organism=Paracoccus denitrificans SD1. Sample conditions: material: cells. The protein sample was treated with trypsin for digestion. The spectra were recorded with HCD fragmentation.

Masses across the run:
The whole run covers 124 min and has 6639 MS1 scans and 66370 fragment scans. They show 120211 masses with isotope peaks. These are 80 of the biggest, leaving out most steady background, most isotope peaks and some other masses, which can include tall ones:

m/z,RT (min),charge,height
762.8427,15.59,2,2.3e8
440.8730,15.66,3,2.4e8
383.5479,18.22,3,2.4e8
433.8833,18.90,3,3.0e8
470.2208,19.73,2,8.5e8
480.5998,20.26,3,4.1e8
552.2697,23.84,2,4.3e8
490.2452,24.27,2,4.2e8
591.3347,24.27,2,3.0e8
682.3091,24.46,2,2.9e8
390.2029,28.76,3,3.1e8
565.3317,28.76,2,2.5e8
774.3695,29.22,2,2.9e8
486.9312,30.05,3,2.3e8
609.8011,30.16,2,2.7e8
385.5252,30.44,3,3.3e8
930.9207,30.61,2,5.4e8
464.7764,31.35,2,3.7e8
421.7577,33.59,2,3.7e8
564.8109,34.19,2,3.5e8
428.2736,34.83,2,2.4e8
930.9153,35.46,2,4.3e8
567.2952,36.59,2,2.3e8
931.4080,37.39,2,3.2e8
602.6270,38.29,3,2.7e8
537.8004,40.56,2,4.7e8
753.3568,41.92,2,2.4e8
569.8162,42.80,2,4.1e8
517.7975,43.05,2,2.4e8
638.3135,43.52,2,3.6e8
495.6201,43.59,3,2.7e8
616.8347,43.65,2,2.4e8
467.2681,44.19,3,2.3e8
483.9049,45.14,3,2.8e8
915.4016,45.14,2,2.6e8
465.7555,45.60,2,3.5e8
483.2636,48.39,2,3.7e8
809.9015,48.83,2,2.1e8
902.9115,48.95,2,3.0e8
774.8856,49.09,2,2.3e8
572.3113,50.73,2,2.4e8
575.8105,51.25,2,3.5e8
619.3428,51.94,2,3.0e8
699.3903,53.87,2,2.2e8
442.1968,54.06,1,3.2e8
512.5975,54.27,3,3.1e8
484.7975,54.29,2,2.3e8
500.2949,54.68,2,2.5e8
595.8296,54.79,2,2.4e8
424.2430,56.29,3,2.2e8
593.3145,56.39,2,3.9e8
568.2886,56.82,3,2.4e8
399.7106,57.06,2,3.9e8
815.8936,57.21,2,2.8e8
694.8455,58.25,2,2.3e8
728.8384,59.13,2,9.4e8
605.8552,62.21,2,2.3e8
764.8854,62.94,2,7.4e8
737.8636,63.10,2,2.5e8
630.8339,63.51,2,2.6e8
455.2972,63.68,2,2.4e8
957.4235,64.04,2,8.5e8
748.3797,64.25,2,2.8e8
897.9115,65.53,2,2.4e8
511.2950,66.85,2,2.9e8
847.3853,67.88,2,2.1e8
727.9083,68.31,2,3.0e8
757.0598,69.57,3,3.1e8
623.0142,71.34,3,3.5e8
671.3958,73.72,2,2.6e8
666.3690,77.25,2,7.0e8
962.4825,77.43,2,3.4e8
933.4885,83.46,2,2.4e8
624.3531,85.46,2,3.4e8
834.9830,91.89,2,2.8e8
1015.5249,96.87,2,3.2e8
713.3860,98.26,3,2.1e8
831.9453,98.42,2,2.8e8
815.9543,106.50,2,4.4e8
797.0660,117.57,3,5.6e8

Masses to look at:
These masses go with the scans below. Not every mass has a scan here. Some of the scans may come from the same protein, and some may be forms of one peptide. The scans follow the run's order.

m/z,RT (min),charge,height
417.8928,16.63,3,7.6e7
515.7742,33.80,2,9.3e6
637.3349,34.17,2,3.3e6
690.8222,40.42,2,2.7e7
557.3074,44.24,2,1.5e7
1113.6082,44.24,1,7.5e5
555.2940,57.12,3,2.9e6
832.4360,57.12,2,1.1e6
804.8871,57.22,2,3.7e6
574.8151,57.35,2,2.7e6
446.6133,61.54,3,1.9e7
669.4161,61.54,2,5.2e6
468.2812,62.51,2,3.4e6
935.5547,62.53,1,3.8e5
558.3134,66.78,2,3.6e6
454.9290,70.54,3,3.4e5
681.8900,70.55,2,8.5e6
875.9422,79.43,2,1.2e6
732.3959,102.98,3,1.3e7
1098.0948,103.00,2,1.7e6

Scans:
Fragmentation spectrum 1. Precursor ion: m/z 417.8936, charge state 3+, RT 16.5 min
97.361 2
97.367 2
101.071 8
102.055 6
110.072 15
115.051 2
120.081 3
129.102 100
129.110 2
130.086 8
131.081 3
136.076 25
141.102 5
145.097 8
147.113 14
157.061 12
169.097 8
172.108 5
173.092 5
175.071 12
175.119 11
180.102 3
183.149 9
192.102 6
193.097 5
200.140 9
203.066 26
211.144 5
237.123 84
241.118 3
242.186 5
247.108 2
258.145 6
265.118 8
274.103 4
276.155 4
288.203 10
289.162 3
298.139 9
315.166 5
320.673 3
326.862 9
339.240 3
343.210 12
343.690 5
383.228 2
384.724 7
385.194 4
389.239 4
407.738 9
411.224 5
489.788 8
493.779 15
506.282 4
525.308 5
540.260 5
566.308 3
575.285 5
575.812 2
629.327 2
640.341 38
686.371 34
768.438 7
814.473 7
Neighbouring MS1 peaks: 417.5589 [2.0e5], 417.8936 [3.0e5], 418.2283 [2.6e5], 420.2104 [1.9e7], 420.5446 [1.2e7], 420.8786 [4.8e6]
Peptide call: TYTAKPAEIEK as its M+1 isotope [very likely]
Peak identities:
m/z 102.06: Imm-E
m/z 129.10: y1-H2O
m/z 130.09: y1-NH3
m/z 136.08: Imm-Y
m/z 147.11: y1
m/z 237.12: a2
m/z 247.11: b2-H2O
m/z 258.15: y2-H2O
m/z 265.12: b2
m/z 276.16: y2
m/z 298.14: int(PAE)
m/z 343.69: y6^2+
m/z 389.24: y3
m/z 407.74: y7^2+
m/z 411.22: int(PAEI)
m/z 493.78: y9^2+
m/z 566.31: y10-H2O^2+
m/z 686.37: y6
m/z 814.47: y7

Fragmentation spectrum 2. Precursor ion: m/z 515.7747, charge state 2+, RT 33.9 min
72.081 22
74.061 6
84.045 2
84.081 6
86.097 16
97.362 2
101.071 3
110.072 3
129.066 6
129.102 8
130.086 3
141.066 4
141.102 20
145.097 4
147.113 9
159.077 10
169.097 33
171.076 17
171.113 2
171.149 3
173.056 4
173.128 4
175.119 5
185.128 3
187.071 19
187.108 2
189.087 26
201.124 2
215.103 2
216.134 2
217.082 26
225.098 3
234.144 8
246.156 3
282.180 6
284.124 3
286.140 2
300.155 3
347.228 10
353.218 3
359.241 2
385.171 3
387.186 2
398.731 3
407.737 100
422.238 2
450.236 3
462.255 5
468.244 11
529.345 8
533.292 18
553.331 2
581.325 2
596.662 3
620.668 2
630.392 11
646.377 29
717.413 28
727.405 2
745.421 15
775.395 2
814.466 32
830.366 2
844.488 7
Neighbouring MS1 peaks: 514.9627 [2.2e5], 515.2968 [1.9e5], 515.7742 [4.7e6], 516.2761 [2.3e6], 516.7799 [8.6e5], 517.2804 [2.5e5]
Peptide call: TDPAIADLSK [near certain]
Peak identities:
m/z 74.06: a1
m/z 84.08: Imm-K-NH3
m/z 86.10: Imm-L/I
m/z 129.10: y1-H2O
m/z 130.09: y1-NH3
m/z 141.10: int(PA-CO)
m/z 147.11: y1
m/z 159.08: int(AD-CO)
m/z 169.10: int(PA)
m/z 173.13: int(LS-CO)
m/z 185.13: int(AI)
m/z 187.07: int(AD)
m/z 189.09: a2
m/z 201.12: int(LS)
m/z 216.13: y2-H2O
m/z 217.08: b2
m/z 234.14: y2
m/z 282.18: int(PAI)
m/z 284.12: int(DPA)
m/z 286.14: a3
m/z 300.16: int(IAD)
m/z 347.23: y3
m/z 353.22: int(PAIA)
m/z 385.17: b4
m/z 387.19: int(ADLS)
m/z 398.73: y8-H2O^2+
m/z 407.74: y8^2+
m/z 462.26: y4
m/z 468.24: int(PAIAD)
m/z 533.29: y5
m/z 581.33: int(PAIADL)
m/z 646.38: y6
m/z 717.41: y7
m/z 814.47: y8

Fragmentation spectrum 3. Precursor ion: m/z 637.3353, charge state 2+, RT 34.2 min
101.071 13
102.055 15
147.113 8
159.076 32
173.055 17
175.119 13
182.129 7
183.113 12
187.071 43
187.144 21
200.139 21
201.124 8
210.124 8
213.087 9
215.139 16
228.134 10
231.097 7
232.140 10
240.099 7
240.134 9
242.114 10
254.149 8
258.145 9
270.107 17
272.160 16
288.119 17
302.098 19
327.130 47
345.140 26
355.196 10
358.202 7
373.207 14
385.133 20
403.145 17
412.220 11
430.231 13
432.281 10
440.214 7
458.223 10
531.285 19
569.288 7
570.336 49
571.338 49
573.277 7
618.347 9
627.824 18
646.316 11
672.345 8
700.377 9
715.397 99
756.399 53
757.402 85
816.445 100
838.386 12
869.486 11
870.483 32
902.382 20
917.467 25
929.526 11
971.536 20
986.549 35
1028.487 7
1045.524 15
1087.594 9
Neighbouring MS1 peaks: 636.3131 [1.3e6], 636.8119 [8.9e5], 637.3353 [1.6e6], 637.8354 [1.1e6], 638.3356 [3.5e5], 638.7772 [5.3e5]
Peptide call: DATGITPGETALK [near certain]
Peak identities:
m/z 102.06: Imm-E
m/z 147.11: y1
m/z 159.08: a2
m/z 187.07: b2
m/z 254.15: int(TGI-H2O)
m/z 270.11: b3-H2O
m/z 272.16: int(TGI)
m/z 288.12: b3
m/z 327.13: b4-H2O
m/z 345.14: b4
m/z 358.20: y7^2+
m/z 373.21: int(TGIT)
m/z 430.23: a5
m/z 432.28: y4
m/z 440.21: b5-H2O
m/z 458.22: b5
m/z 618.35: y6
m/z 715.40: y7
m/z 816.45: y8
m/z 929.53: y9
m/z 986.55: y10
m/z 1087.59: y11

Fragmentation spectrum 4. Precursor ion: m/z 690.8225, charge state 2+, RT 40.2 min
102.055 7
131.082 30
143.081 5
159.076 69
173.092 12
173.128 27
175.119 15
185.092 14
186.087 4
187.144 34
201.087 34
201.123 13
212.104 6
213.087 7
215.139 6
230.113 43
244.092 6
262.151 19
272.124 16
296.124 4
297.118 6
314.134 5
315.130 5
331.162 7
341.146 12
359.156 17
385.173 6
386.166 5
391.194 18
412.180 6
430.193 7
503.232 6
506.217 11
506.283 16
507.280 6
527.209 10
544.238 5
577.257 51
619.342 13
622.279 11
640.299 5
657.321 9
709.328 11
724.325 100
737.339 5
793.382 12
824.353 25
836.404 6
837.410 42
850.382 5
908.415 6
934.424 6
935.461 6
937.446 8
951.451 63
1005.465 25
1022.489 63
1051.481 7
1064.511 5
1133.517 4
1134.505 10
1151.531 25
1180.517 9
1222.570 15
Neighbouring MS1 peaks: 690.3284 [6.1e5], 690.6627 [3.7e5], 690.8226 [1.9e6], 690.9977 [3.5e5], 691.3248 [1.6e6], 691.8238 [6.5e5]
Peptide call: SAAEANLFADESR [near certain]
Peak identities:
m/z 102.06: Imm-E
m/z 131.08: a2
m/z 143.08: int(AA)
m/z 159.08: b2
m/z 173.09: int(AE-CO)
m/z 175.12: y1
m/z 186.09: int(AN)
m/z 201.09: int(AE)
m/z 212.10: b3-H2O
m/z 230.11: b3
m/z 262.15: y2
m/z 272.12: int(AAE)
m/z 297.12: int(EAN-H2O)
m/z 315.13: int(EAN)
m/z 331.16: a4
m/z 341.15: b4-H2O
m/z 359.16: b4
m/z 386.17: int(AEAN)
m/z 391.19: y3
m/z 412.18: b5-H2O
m/z 430.19: b5
m/z 503.23: y9-NH3^2+
m/z 506.22: y4
m/z 527.21: b6-NH3
m/z 544.24: b6
m/z 577.26: y5
m/z 640.30: b7-NH3
m/z 657.32: b7
m/z 724.33: y6
m/z 837.41: y7
m/z 934.42: y8-NH3
m/z 951.45: y8
m/z 1005.47: y9-NH3
m/z 1022.49: y9
m/z 1133.52: y10-H2O
m/z 1134.51: y10-NH3
m/z 1151.53: y10
m/z 1222.57: y11
Likely interfering peptide: SIENIDGSGFADR/2 at m/z 690.82, with b2 201.12, y7 709.33, y8 824.35, y10 1051.48, y11 1180.52

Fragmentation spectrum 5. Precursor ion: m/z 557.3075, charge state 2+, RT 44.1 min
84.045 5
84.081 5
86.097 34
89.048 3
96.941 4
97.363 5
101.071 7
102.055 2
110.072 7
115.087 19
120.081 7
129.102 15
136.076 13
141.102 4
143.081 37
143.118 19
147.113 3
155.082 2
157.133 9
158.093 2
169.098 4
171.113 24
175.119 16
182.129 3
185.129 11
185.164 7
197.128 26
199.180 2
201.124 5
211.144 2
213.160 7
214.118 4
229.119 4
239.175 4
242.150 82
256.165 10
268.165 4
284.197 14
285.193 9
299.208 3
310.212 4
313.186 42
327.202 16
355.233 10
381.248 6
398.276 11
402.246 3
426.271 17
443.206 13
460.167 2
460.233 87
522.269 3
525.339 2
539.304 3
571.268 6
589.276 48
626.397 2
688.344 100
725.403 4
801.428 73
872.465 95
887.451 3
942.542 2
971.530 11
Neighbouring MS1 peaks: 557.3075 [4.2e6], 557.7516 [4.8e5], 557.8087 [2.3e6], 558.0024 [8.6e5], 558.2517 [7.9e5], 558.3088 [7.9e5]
Peptide call: AAVALVEPGMR [near certain]
Peak identities:
m/z 84.05: Imm-E-H2O
m/z 86.10: Imm-L/I
m/z 102.06: Imm-E
m/z 115.09: a2
m/z 143.08: b2
m/z 143.12: int(AV-CO)
m/z 155.08: int(PG)
m/z 157.13: int(AL-CO)
m/z 158.09: y1-NH3
m/z 171.11: int(AV)
m/z 175.12: y1
m/z 185.13: int(AL)
m/z 185.16: int(LV-CO)
m/z 201.12: int(VE-CO)
m/z 213.16: int(LV)
m/z 229.12: int(VE)
m/z 242.15: b3
m/z 284.20: int(VAL)
m/z 285.19: a4
m/z 313.19: b4
m/z 355.23: int(AVAL)
m/z 398.28: a5
m/z 426.27: b5
m/z 443.21: y4-NH3
m/z 460.23: y4
m/z 525.34: b6
m/z 571.27: y5-H2O
m/z 589.28: y5
m/z 688.34: y6
m/z 801.43: y7
m/z 872.47: y8
m/z 971.53: y9

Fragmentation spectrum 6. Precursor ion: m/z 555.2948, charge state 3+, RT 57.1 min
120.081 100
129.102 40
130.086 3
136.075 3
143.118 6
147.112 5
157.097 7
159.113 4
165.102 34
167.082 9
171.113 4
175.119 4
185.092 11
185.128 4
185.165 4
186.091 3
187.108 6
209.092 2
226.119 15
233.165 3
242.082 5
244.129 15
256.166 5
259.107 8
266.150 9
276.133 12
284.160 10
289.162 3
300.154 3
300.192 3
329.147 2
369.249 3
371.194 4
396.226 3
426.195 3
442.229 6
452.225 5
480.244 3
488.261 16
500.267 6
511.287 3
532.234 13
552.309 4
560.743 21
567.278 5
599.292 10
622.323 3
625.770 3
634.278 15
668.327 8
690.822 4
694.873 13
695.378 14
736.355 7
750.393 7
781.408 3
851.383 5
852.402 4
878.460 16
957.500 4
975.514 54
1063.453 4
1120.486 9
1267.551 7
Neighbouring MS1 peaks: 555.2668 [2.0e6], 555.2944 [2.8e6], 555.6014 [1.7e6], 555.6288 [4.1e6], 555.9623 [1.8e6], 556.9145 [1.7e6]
Peptide call: FQGLDKPPLTSFGEK [near certain]
Peak identities:
m/z 120.08: Imm-F
m/z 129.10: y1-H2O
m/z 130.09: y1-NH3
m/z 143.12: int(GL-CO)
m/z 147.11: y1
m/z 171.11: int(GL)
m/z 244.13: int(DK)
m/z 259.11: b2-NH3
m/z 276.13: b2
m/z 480.24: y4
m/z 488.26: y9^2+
m/z 552.31: y10^2+
m/z 567.28: y5
m/z 668.33: y6
m/z 781.41: y7
m/z 878.46: y8
m/z 957.50: y9-H2O
m/z 975.51: y9

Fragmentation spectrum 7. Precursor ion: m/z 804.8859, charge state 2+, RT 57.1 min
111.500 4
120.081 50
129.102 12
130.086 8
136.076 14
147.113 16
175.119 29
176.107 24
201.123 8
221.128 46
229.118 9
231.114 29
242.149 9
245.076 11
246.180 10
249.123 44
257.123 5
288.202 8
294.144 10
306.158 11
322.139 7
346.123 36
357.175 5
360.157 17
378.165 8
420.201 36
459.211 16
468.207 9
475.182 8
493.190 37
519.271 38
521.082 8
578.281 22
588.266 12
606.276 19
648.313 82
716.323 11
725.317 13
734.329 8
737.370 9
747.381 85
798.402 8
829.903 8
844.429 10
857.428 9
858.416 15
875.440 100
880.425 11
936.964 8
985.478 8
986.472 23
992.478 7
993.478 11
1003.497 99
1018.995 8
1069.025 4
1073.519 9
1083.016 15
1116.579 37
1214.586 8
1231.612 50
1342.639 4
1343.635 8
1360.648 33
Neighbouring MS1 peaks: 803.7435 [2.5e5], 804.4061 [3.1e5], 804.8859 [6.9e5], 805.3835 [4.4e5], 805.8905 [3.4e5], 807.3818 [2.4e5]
Peptide call: FTEDLQQVEVNMR [near certain]
Peak identities:
m/z 120.08: Imm-F
m/z 175.12: y1
m/z 201.12: int(DL-CO)
m/z 221.13: a2
m/z 229.12: int(DL)
m/z 231.11: b2-H2O
m/z 242.15: int(LQ)
m/z 245.08: int(ED)
m/z 249.12: b2
m/z 257.12: int(QQ)
m/z 306.16: y2
m/z 346.12: int(TED)
m/z 357.18: int(DLQ)
m/z 360.16: b3-H2O
m/z 378.17: b3
m/z 420.20: y3
m/z 459.21: int(TEDL)
m/z 475.18: b4-H2O
m/z 493.19: b4
m/z 519.27: y4
m/z 578.28: a5
m/z 588.27: b5-H2O
m/z 606.28: b5
m/z 648.31: y5
m/z 716.32: b6-H2O
m/z 734.33: b6
m/z 747.38: y6
m/z 857.43: y7-H2O
m/z 858.42: y7-NH3
m/z 875.44: y7
m/z 985.48: y8-H2O
m/z 986.47: y8-NH3
m/z 1003.50: y8
m/z 1116.58: y9
m/z 1214.59: y10-NH3
m/z 1231.61: y10
m/z 1342.64: y11-H2O
m/z 1343.64: y11-NH3
m/z 1360.65: y11

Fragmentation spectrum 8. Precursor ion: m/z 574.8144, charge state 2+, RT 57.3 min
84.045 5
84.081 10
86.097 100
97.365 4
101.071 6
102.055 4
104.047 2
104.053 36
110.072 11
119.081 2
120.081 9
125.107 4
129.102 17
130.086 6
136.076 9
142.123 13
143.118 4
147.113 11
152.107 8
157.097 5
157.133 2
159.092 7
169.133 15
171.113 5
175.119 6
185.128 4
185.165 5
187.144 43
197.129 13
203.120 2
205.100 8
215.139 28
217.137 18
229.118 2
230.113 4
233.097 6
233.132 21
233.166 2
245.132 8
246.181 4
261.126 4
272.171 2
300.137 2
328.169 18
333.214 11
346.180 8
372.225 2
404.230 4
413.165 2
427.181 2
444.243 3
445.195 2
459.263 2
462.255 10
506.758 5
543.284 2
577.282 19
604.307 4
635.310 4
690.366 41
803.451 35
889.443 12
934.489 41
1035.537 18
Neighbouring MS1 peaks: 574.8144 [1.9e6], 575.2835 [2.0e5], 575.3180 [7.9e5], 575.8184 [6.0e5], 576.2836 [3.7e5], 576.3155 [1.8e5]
Peptide call: LTMLIDESVK [near certain]
Peak identities:
m/z 84.05: Imm-E-H2O
m/z 84.08: Imm-K-NH3
m/z 86.10: Imm-L/I
m/z 102.06: Imm-E
m/z 104.05: Imm-M
m/z 129.10: y1-H2O
m/z 130.09: y1-NH3
m/z 147.11: y1
m/z 187.14: a2
m/z 197.13: b2-H2O
m/z 205.10: int(TM-CO)
m/z 215.14: b2
m/z 217.14: int(ML-CO)
m/z 229.12: int(ID)
m/z 233.10: int(TM)
m/z 245.13: int(ML)
m/z 246.18: y2
m/z 328.17: b3-H2O
m/z 333.21: y3
m/z 346.18: b3
m/z 444.24: y4-H2O
m/z 445.20: int(IDES)
m/z 459.26: b4
m/z 462.26: y4
m/z 577.28: y5
m/z 690.37: y6
m/z 803.45: y7
m/z 934.49: y8
m/z 1035.54: y9

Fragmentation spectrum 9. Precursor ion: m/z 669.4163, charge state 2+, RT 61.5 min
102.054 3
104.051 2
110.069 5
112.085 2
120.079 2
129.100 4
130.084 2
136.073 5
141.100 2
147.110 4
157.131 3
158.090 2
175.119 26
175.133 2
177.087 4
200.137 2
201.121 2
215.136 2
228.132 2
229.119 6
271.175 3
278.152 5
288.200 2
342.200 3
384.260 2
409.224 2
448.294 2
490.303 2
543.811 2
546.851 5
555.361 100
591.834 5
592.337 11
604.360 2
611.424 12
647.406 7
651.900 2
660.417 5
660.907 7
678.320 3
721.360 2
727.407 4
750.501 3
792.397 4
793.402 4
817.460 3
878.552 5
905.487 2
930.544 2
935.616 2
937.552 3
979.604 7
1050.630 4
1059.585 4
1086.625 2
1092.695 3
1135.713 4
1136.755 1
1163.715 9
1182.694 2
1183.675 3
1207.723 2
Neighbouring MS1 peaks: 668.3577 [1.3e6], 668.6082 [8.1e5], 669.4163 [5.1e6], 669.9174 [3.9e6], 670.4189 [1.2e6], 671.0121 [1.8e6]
Peptide call: LDLTQRPILLR [near certain]
Peak identities:
m/z 112.09: Imm-R-NH3
m/z 158.09: y1-NH3
m/z 175.12: y1
m/z 201.12: a2
m/z 229.12: b2
m/z 271.18: y2-NH3
m/z 288.20: y2
m/z 342.20: b3
m/z 384.26: y6^2+
m/z 448.29: y7^2+
m/z 490.30: y8-NH3^2+
m/z 546.85: y9-NH3^2+
m/z 555.36: y9^2+
m/z 604.36: y10-NH3^2+
m/z 611.42: y5
m/z 660.42: precursor-H2O^2+
m/z 660.91: precursor-NH3^2+
m/z 727.41: b6
m/z 750.50: y6-NH3
m/z 878.55: y7-NH3
m/z 937.55: b8
m/z 979.60: y8-NH3
m/z 1050.63: b9
m/z 1092.70: y9-NH3
m/z 1135.71: a10
m/z 1163.72: b10
m/z 1207.72: y10-NH3

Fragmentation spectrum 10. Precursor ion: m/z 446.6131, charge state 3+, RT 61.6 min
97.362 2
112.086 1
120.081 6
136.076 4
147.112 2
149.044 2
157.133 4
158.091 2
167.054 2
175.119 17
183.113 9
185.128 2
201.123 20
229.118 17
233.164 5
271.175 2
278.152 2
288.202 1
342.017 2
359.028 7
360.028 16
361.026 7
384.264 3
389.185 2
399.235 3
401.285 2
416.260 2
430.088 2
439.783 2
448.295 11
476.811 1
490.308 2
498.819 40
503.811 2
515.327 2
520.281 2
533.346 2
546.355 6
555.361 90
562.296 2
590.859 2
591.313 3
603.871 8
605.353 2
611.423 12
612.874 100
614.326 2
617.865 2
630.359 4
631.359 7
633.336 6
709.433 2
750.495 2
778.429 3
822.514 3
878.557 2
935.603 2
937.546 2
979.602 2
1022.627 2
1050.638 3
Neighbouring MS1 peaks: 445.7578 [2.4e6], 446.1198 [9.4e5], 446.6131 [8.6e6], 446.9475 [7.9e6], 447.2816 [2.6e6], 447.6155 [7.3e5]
Same neutral mass as scan 9, in a different charge state and at about the same time. Recurring here: scan 9's b8, b9, y1, y2, y5, y6^2+, y7^2+ and y9^2+.
Peptide call: LDLTQRPILLR [near certain]
Peak identities:
m/z 112.09: Imm-R-NH3
m/z 158.09: y1-NH3
m/z 175.12: y1
m/z 201.12: a2
m/z 229.12: b2
m/z 271.18: y2-NH3
m/z 288.20: y2
m/z 384.26: y6^2+
m/z 401.29: y3
m/z 439.78: y7-NH3^2+
m/z 448.30: y7^2+
m/z 490.31: y8-NH3^2+
m/z 498.82: y8^2+
m/z 546.36: y9-H2O^2+
m/z 555.36: y9^2+
m/z 603.87: y10-H2O^2+
m/z 611.42: y5
m/z 612.87: y10^2+
m/z 750.50: y6-NH3
m/z 878.56: y7-NH3
m/z 937.55: b8
m/z 979.60: y8-NH3
m/z 1050.64: b9

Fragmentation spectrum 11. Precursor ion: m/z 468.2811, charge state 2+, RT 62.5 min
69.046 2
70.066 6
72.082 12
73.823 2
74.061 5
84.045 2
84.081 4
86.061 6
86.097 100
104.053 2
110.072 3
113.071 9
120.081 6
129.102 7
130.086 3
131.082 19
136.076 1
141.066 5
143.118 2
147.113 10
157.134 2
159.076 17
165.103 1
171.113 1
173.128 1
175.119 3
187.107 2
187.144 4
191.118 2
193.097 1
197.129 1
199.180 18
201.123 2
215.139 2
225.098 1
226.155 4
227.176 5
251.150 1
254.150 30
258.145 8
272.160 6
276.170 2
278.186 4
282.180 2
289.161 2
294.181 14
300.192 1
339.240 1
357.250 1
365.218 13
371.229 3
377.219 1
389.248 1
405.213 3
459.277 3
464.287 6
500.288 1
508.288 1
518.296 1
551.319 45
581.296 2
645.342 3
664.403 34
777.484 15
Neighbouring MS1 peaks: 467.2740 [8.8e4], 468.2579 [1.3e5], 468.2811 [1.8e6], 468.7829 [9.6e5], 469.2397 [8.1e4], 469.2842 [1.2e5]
Peptide call: GTLISVAFK [near certain]
Peak identities:
m/z 72.08: Imm-V
m/z 74.06: Imm-T
m/z 84.08: Imm-K-NH3
m/z 86.10: Imm-L/I
m/z 120.08: Imm-F
m/z 129.10: y1-H2O
m/z 130.09: y1-NH3
m/z 131.08: a2
m/z 141.07: b2-H2O
m/z 143.12: int(VA-CO)
m/z 147.11: y1
m/z 159.08: b2
m/z 171.11: int(VA)
m/z 173.13: int(IS-CO)
m/z 187.11: int(SV)
m/z 187.14: int(TL-CO)
m/z 197.13: int(TL-H2O)
m/z 199.18: int(LI-CO)
m/z 201.12: int(IS)
m/z 215.14: int(TL)
m/z 227.18: int(LI)
m/z 254.15: b3-H2O
m/z 258.15: int(SVA)
m/z 272.16: b3
m/z 276.17: y2-H2O
m/z 282.18: int(ISV-H2O)
m/z 294.18: y2
m/z 300.19: int(ISV)
m/z 365.22: y3
m/z 371.23: int(ISVA)
m/z 389.25: y7^2+
m/z 405.21: int(SVAF)
m/z 459.28: precursor-H2O^2+
m/z 464.29: y4
m/z 551.32: y5
m/z 664.40: y6
m/z 777.48: y7

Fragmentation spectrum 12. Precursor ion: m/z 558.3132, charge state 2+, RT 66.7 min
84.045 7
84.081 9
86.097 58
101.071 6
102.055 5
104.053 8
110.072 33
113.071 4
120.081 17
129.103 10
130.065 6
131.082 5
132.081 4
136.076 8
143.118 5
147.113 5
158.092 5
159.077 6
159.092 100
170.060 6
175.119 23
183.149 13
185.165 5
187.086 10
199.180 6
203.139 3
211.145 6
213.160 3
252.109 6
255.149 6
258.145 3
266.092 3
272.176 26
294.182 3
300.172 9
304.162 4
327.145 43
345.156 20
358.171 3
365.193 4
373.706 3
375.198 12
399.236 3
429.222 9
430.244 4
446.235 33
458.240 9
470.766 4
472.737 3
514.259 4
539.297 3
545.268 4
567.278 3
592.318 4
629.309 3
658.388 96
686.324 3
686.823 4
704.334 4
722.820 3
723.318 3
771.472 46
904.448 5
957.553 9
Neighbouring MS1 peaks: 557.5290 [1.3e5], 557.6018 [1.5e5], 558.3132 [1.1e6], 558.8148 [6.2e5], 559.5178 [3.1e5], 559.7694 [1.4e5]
Peptide call: GTWIVLAAER [near certain]
Peak identities:
m/z 84.05: Imm-E-H2O
m/z 86.10: Imm-L/I
m/z 102.06: Imm-E
m/z 131.08: a2
m/z 158.09: y1-NH3
m/z 159.08: b2
m/z 159.09: Imm-W
m/z 175.12: y1
m/z 185.17: int(IV-CO)
m/z 213.16: int(IV)
m/z 272.18: int(WI-CO)
m/z 300.17: int(WI)
m/z 304.16: y2
m/z 327.15: b3-H2O
m/z 345.16: b3
m/z 358.17: y3-NH3
m/z 375.20: y3
m/z 399.24: int(WIV)
m/z 430.24: a4
m/z 446.24: y4
m/z 458.24: b4
m/z 470.77: y8-NH3^2+
m/z 539.30: b5-H2O
m/z 658.39: y6
m/z 771.47: y7
m/z 957.55: y8

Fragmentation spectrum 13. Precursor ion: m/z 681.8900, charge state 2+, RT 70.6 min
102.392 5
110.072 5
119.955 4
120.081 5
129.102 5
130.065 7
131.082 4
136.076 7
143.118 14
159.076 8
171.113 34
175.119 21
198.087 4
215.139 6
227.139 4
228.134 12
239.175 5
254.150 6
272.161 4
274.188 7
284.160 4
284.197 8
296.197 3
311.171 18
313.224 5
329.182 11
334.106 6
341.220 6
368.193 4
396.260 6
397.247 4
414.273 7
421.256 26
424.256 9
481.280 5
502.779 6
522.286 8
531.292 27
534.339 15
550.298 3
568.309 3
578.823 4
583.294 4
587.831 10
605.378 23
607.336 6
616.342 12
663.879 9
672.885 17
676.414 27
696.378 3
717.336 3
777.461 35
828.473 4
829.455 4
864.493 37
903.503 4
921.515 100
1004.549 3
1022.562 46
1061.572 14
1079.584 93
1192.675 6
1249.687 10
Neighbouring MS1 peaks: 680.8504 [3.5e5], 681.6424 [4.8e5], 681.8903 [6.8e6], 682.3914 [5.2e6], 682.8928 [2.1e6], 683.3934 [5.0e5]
Peptide call: LGLGTGSTAAIFVR [near certain]
Peak identities:
m/z 120.08: Imm-F
m/z 131.08: int(GT-CO)
m/z 143.12: a2
m/z 159.08: int(GT)
m/z 171.11: b2
m/z 175.12: y1
m/z 228.13: int(GLG)
m/z 254.15: int(LGT-H2O)
m/z 272.16: int(LGT)
m/z 274.19: y2
m/z 284.20: b3
m/z 313.22: a4
m/z 329.18: int(GLGT)
m/z 341.22: b4
m/z 421.26: y3
m/z 424.26: b5-H2O
m/z 481.28: b6-H2O
m/z 502.78: y10-H2O^2+
m/z 531.29: y11-H2O^2+
m/z 534.34: y4
m/z 568.31: b7-H2O
m/z 587.83: y12-H2O^2+
m/z 605.38: y5
m/z 616.34: y13-H2O^2+
m/z 672.89: precursor-H2O^2+
m/z 676.41: y6
m/z 777.46: y7
m/z 864.49: y8
m/z 903.50: y9-H2O
m/z 921.52: y9
m/z 1004.55: y10-H2O
m/z 1022.56: y10
m/z 1061.57: y11-H2O
m/z 1079.58: y11
m/z 1192.68: y12
m/z 1249.69: y13

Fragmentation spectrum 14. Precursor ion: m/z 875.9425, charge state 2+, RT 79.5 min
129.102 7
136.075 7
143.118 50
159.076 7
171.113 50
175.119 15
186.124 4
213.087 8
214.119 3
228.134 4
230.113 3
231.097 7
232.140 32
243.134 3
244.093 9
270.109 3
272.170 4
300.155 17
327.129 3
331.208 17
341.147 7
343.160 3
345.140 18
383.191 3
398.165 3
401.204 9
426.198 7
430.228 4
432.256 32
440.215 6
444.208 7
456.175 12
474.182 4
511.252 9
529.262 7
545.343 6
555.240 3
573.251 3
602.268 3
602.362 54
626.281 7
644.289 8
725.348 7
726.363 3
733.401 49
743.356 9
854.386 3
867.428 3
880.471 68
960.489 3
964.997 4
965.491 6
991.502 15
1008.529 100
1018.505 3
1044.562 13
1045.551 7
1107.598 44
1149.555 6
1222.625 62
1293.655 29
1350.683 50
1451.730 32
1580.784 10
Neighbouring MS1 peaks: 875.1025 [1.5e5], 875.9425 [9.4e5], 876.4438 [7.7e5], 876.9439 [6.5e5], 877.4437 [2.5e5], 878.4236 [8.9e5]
Peptide call: GLETGADVQFMGLTVGR [near certain]
Peak identities:
m/z 143.12: a2
m/z 159.08: int(TG)
m/z 171.11: b2
m/z 175.12: y1
m/z 213.09: int(ET-H2O)
m/z 228.13: int(VQ)
m/z 230.11: int(TGA)
m/z 231.10: int(ET)
m/z 232.14: y2
m/z 243.13: int(LE)
m/z 244.09: int(GAD)
m/z 300.16: b3
m/z 331.21: y3
m/z 343.16: int(DVQ)
m/z 345.14: int(TGAD)
m/z 383.19: b4-H2O
m/z 401.20: b4
m/z 432.26: y4
m/z 440.22: b5-H2O
m/z 511.25: b6-H2O
m/z 529.26: b6
m/z 545.34: y5
m/z 602.36: y6
m/z 626.28: b7-H2O
m/z 644.29: b7
m/z 725.35: b8-H2O
m/z 726.36: y14^2+
m/z 733.40: y7
m/z 743.36: b8
m/z 854.39: b9-NH3
m/z 867.43: precursor-NH3^2+
m/z 880.47: y8
m/z 991.50: y9-NH3
m/z 1008.53: y9
m/z 1107.60: y10
m/z 1222.63: y11
m/z 1293.66: y12
m/z 1350.68: y13
m/z 1451.73: y14
m/z 1580.78: y15

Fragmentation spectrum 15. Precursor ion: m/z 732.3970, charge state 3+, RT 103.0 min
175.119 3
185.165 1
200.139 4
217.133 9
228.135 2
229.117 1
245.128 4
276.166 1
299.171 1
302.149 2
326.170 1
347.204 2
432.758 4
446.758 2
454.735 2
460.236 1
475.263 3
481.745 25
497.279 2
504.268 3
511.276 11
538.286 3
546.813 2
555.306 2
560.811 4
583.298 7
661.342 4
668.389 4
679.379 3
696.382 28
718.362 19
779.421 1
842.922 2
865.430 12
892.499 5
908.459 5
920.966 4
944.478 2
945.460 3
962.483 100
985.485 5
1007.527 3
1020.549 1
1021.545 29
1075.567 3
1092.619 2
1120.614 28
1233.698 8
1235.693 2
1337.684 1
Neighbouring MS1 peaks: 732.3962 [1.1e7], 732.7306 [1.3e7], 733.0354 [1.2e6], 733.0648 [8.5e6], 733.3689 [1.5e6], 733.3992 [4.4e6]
Peptide call: LGQFHLPVEVIPFGWQATR [near certain]
Peak identities:
m/z 175.12: y1
m/z 217.13: int(PF-CO)
m/z 229.12: int(VE)
m/z 245.13: int(PF)
m/z 276.17: y2
m/z 299.17: b3
m/z 302.15: int(PFG)
m/z 326.17: int(PVE)
m/z 347.20: y3
m/z 446.76: b8^2+
m/z 475.26: y4
m/z 481.75: y8^2+
m/z 511.28: b9^2+
m/z 538.29: y9^2+
m/z 555.31: a5
m/z 560.81: b10^2+
m/z 583.30: b5
m/z 661.34: y5
m/z 668.39: a6
m/z 696.38: b6
m/z 718.36: y6
m/z 865.43: y7
m/z 892.50: b8
m/z 944.48: y8-H2O
m/z 945.46: y8-NH3
m/z 962.48: y8
m/z 1021.55: b9
m/z 1075.57: y9
m/z 1092.62: a10
m/z 1120.61: b10
m/z 1233.70: b11

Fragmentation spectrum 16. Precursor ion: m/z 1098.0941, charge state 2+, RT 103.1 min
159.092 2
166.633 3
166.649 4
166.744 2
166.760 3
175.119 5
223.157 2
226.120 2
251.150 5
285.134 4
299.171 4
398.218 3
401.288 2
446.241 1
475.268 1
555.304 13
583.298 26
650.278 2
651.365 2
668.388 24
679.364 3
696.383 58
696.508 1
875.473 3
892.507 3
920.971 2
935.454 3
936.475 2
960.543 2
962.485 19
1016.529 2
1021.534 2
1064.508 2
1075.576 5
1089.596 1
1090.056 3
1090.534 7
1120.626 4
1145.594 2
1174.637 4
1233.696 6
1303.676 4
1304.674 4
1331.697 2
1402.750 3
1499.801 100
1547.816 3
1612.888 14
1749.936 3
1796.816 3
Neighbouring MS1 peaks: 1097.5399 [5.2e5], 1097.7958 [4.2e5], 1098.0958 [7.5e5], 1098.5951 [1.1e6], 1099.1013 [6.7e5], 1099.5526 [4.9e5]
Same neutral mass as scan 15, in a different charge state and at about the same time. The peaks in common include scan 15's b8, b9, b10, b11, y1, y4, y8 and y9.
Peptide call: LGQFHLPVEVIPFGWQATR [near certain]
Peak identities:
m/z 159.09: Imm-W
m/z 175.12: y1
m/z 223.16: int(HL-CO)
m/z 251.15: int(HL)
m/z 285.13: int(FH)
m/z 299.17: b3
m/z 398.22: int(FHL)
m/z 446.24: b4
m/z 475.27: y4
m/z 555.30: a5
m/z 583.30: b5
m/z 668.39: a6
m/z 679.36: b6-NH3
m/z 696.38: b6
m/z 875.47: y15^2+
m/z 892.51: b8
m/z 962.49: y8
m/z 1021.53: b9
m/z 1075.58: y9
m/z 1120.63: b10
m/z 1174.64: y10
m/z 1233.70: b11
m/z 1303.68: y11
m/z 1304.67: y11 isotope
m/z 1402.75: y12
m/z 1499.80: y13
m/z 1612.89: y14
m/z 1749.94: y15

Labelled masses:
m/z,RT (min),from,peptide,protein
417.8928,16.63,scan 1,TYTAKPAEIEK as its M+1 isotope,rplM
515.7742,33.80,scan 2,TDPAIADLSK,rpiA
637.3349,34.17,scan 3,DATGITPGETALK,Mammalian cell entry related domain protein (A1B5I5)
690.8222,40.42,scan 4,SAAEANLFADESR,Mammalian cell entry related domain protein (A1B5I5)
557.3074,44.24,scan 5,AAVALVEPGMR,rpiA
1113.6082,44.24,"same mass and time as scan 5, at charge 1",AAVALVEPGMR,rpiA
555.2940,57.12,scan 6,FQGLDKPPLTSFGEK,Mammalian cell entry related domain protein (A1B5I5)
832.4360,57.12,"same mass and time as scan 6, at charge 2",FQGLDKPPLTSFGEK,Mammalian cell entry related domain protein (A1B5I5)
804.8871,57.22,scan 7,FTEDLQQVEVNMR,Mammalian cell entry related domain protein (A1B5I5)
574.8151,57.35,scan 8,LTMLIDESVK,Mammalian cell entry related domain protein (A1B5I5)
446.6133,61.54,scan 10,LDLTQRPILLR,rpiA
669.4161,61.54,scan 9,LDLTQRPILLR,rpiA
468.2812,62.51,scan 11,GTLISVAFK,Mammalian cell entry related domain protein (A1B5I5)
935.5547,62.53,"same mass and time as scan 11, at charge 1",GTLISVAFK,Mammalian cell entry related domain protein (A1B5I5)
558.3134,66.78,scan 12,GTWIVLAAER,Mammalian cell entry related domain protein (A1B5I5)
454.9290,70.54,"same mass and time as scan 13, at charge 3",LGLGTGSTAAIFVR,rpiA
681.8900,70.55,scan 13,LGLGTGSTAAIFVR,rpiA
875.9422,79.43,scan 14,GLETGADVQFMGLTVGR,Mammalian cell entry related domain protein (A1B5I5)
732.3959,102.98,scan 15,LGQFHLPVEVIPFGWQATR,rpiA
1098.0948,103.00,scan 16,LGQFHLPVEVIPFGWQATR,rpiA

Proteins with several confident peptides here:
- Scans 2, 5, 9, 10, 13, 15 and 16: 5 peptides of Ribose-5-phosphate isomerase A (rpiA, A1B891). These scans cover residues 2-11, 17-41, 133-151 and 161-171 of its 241 residues.
- Scans 3, 4, 6, 7, 8, 11, 12 and 14: 8 peptides of Mammalian cell entry related domain protein (Pden_2692, A1B5I5). These scans cover residues 58-79, 93-105, 159-183, 290-302 and 306-332 of its 688 residues.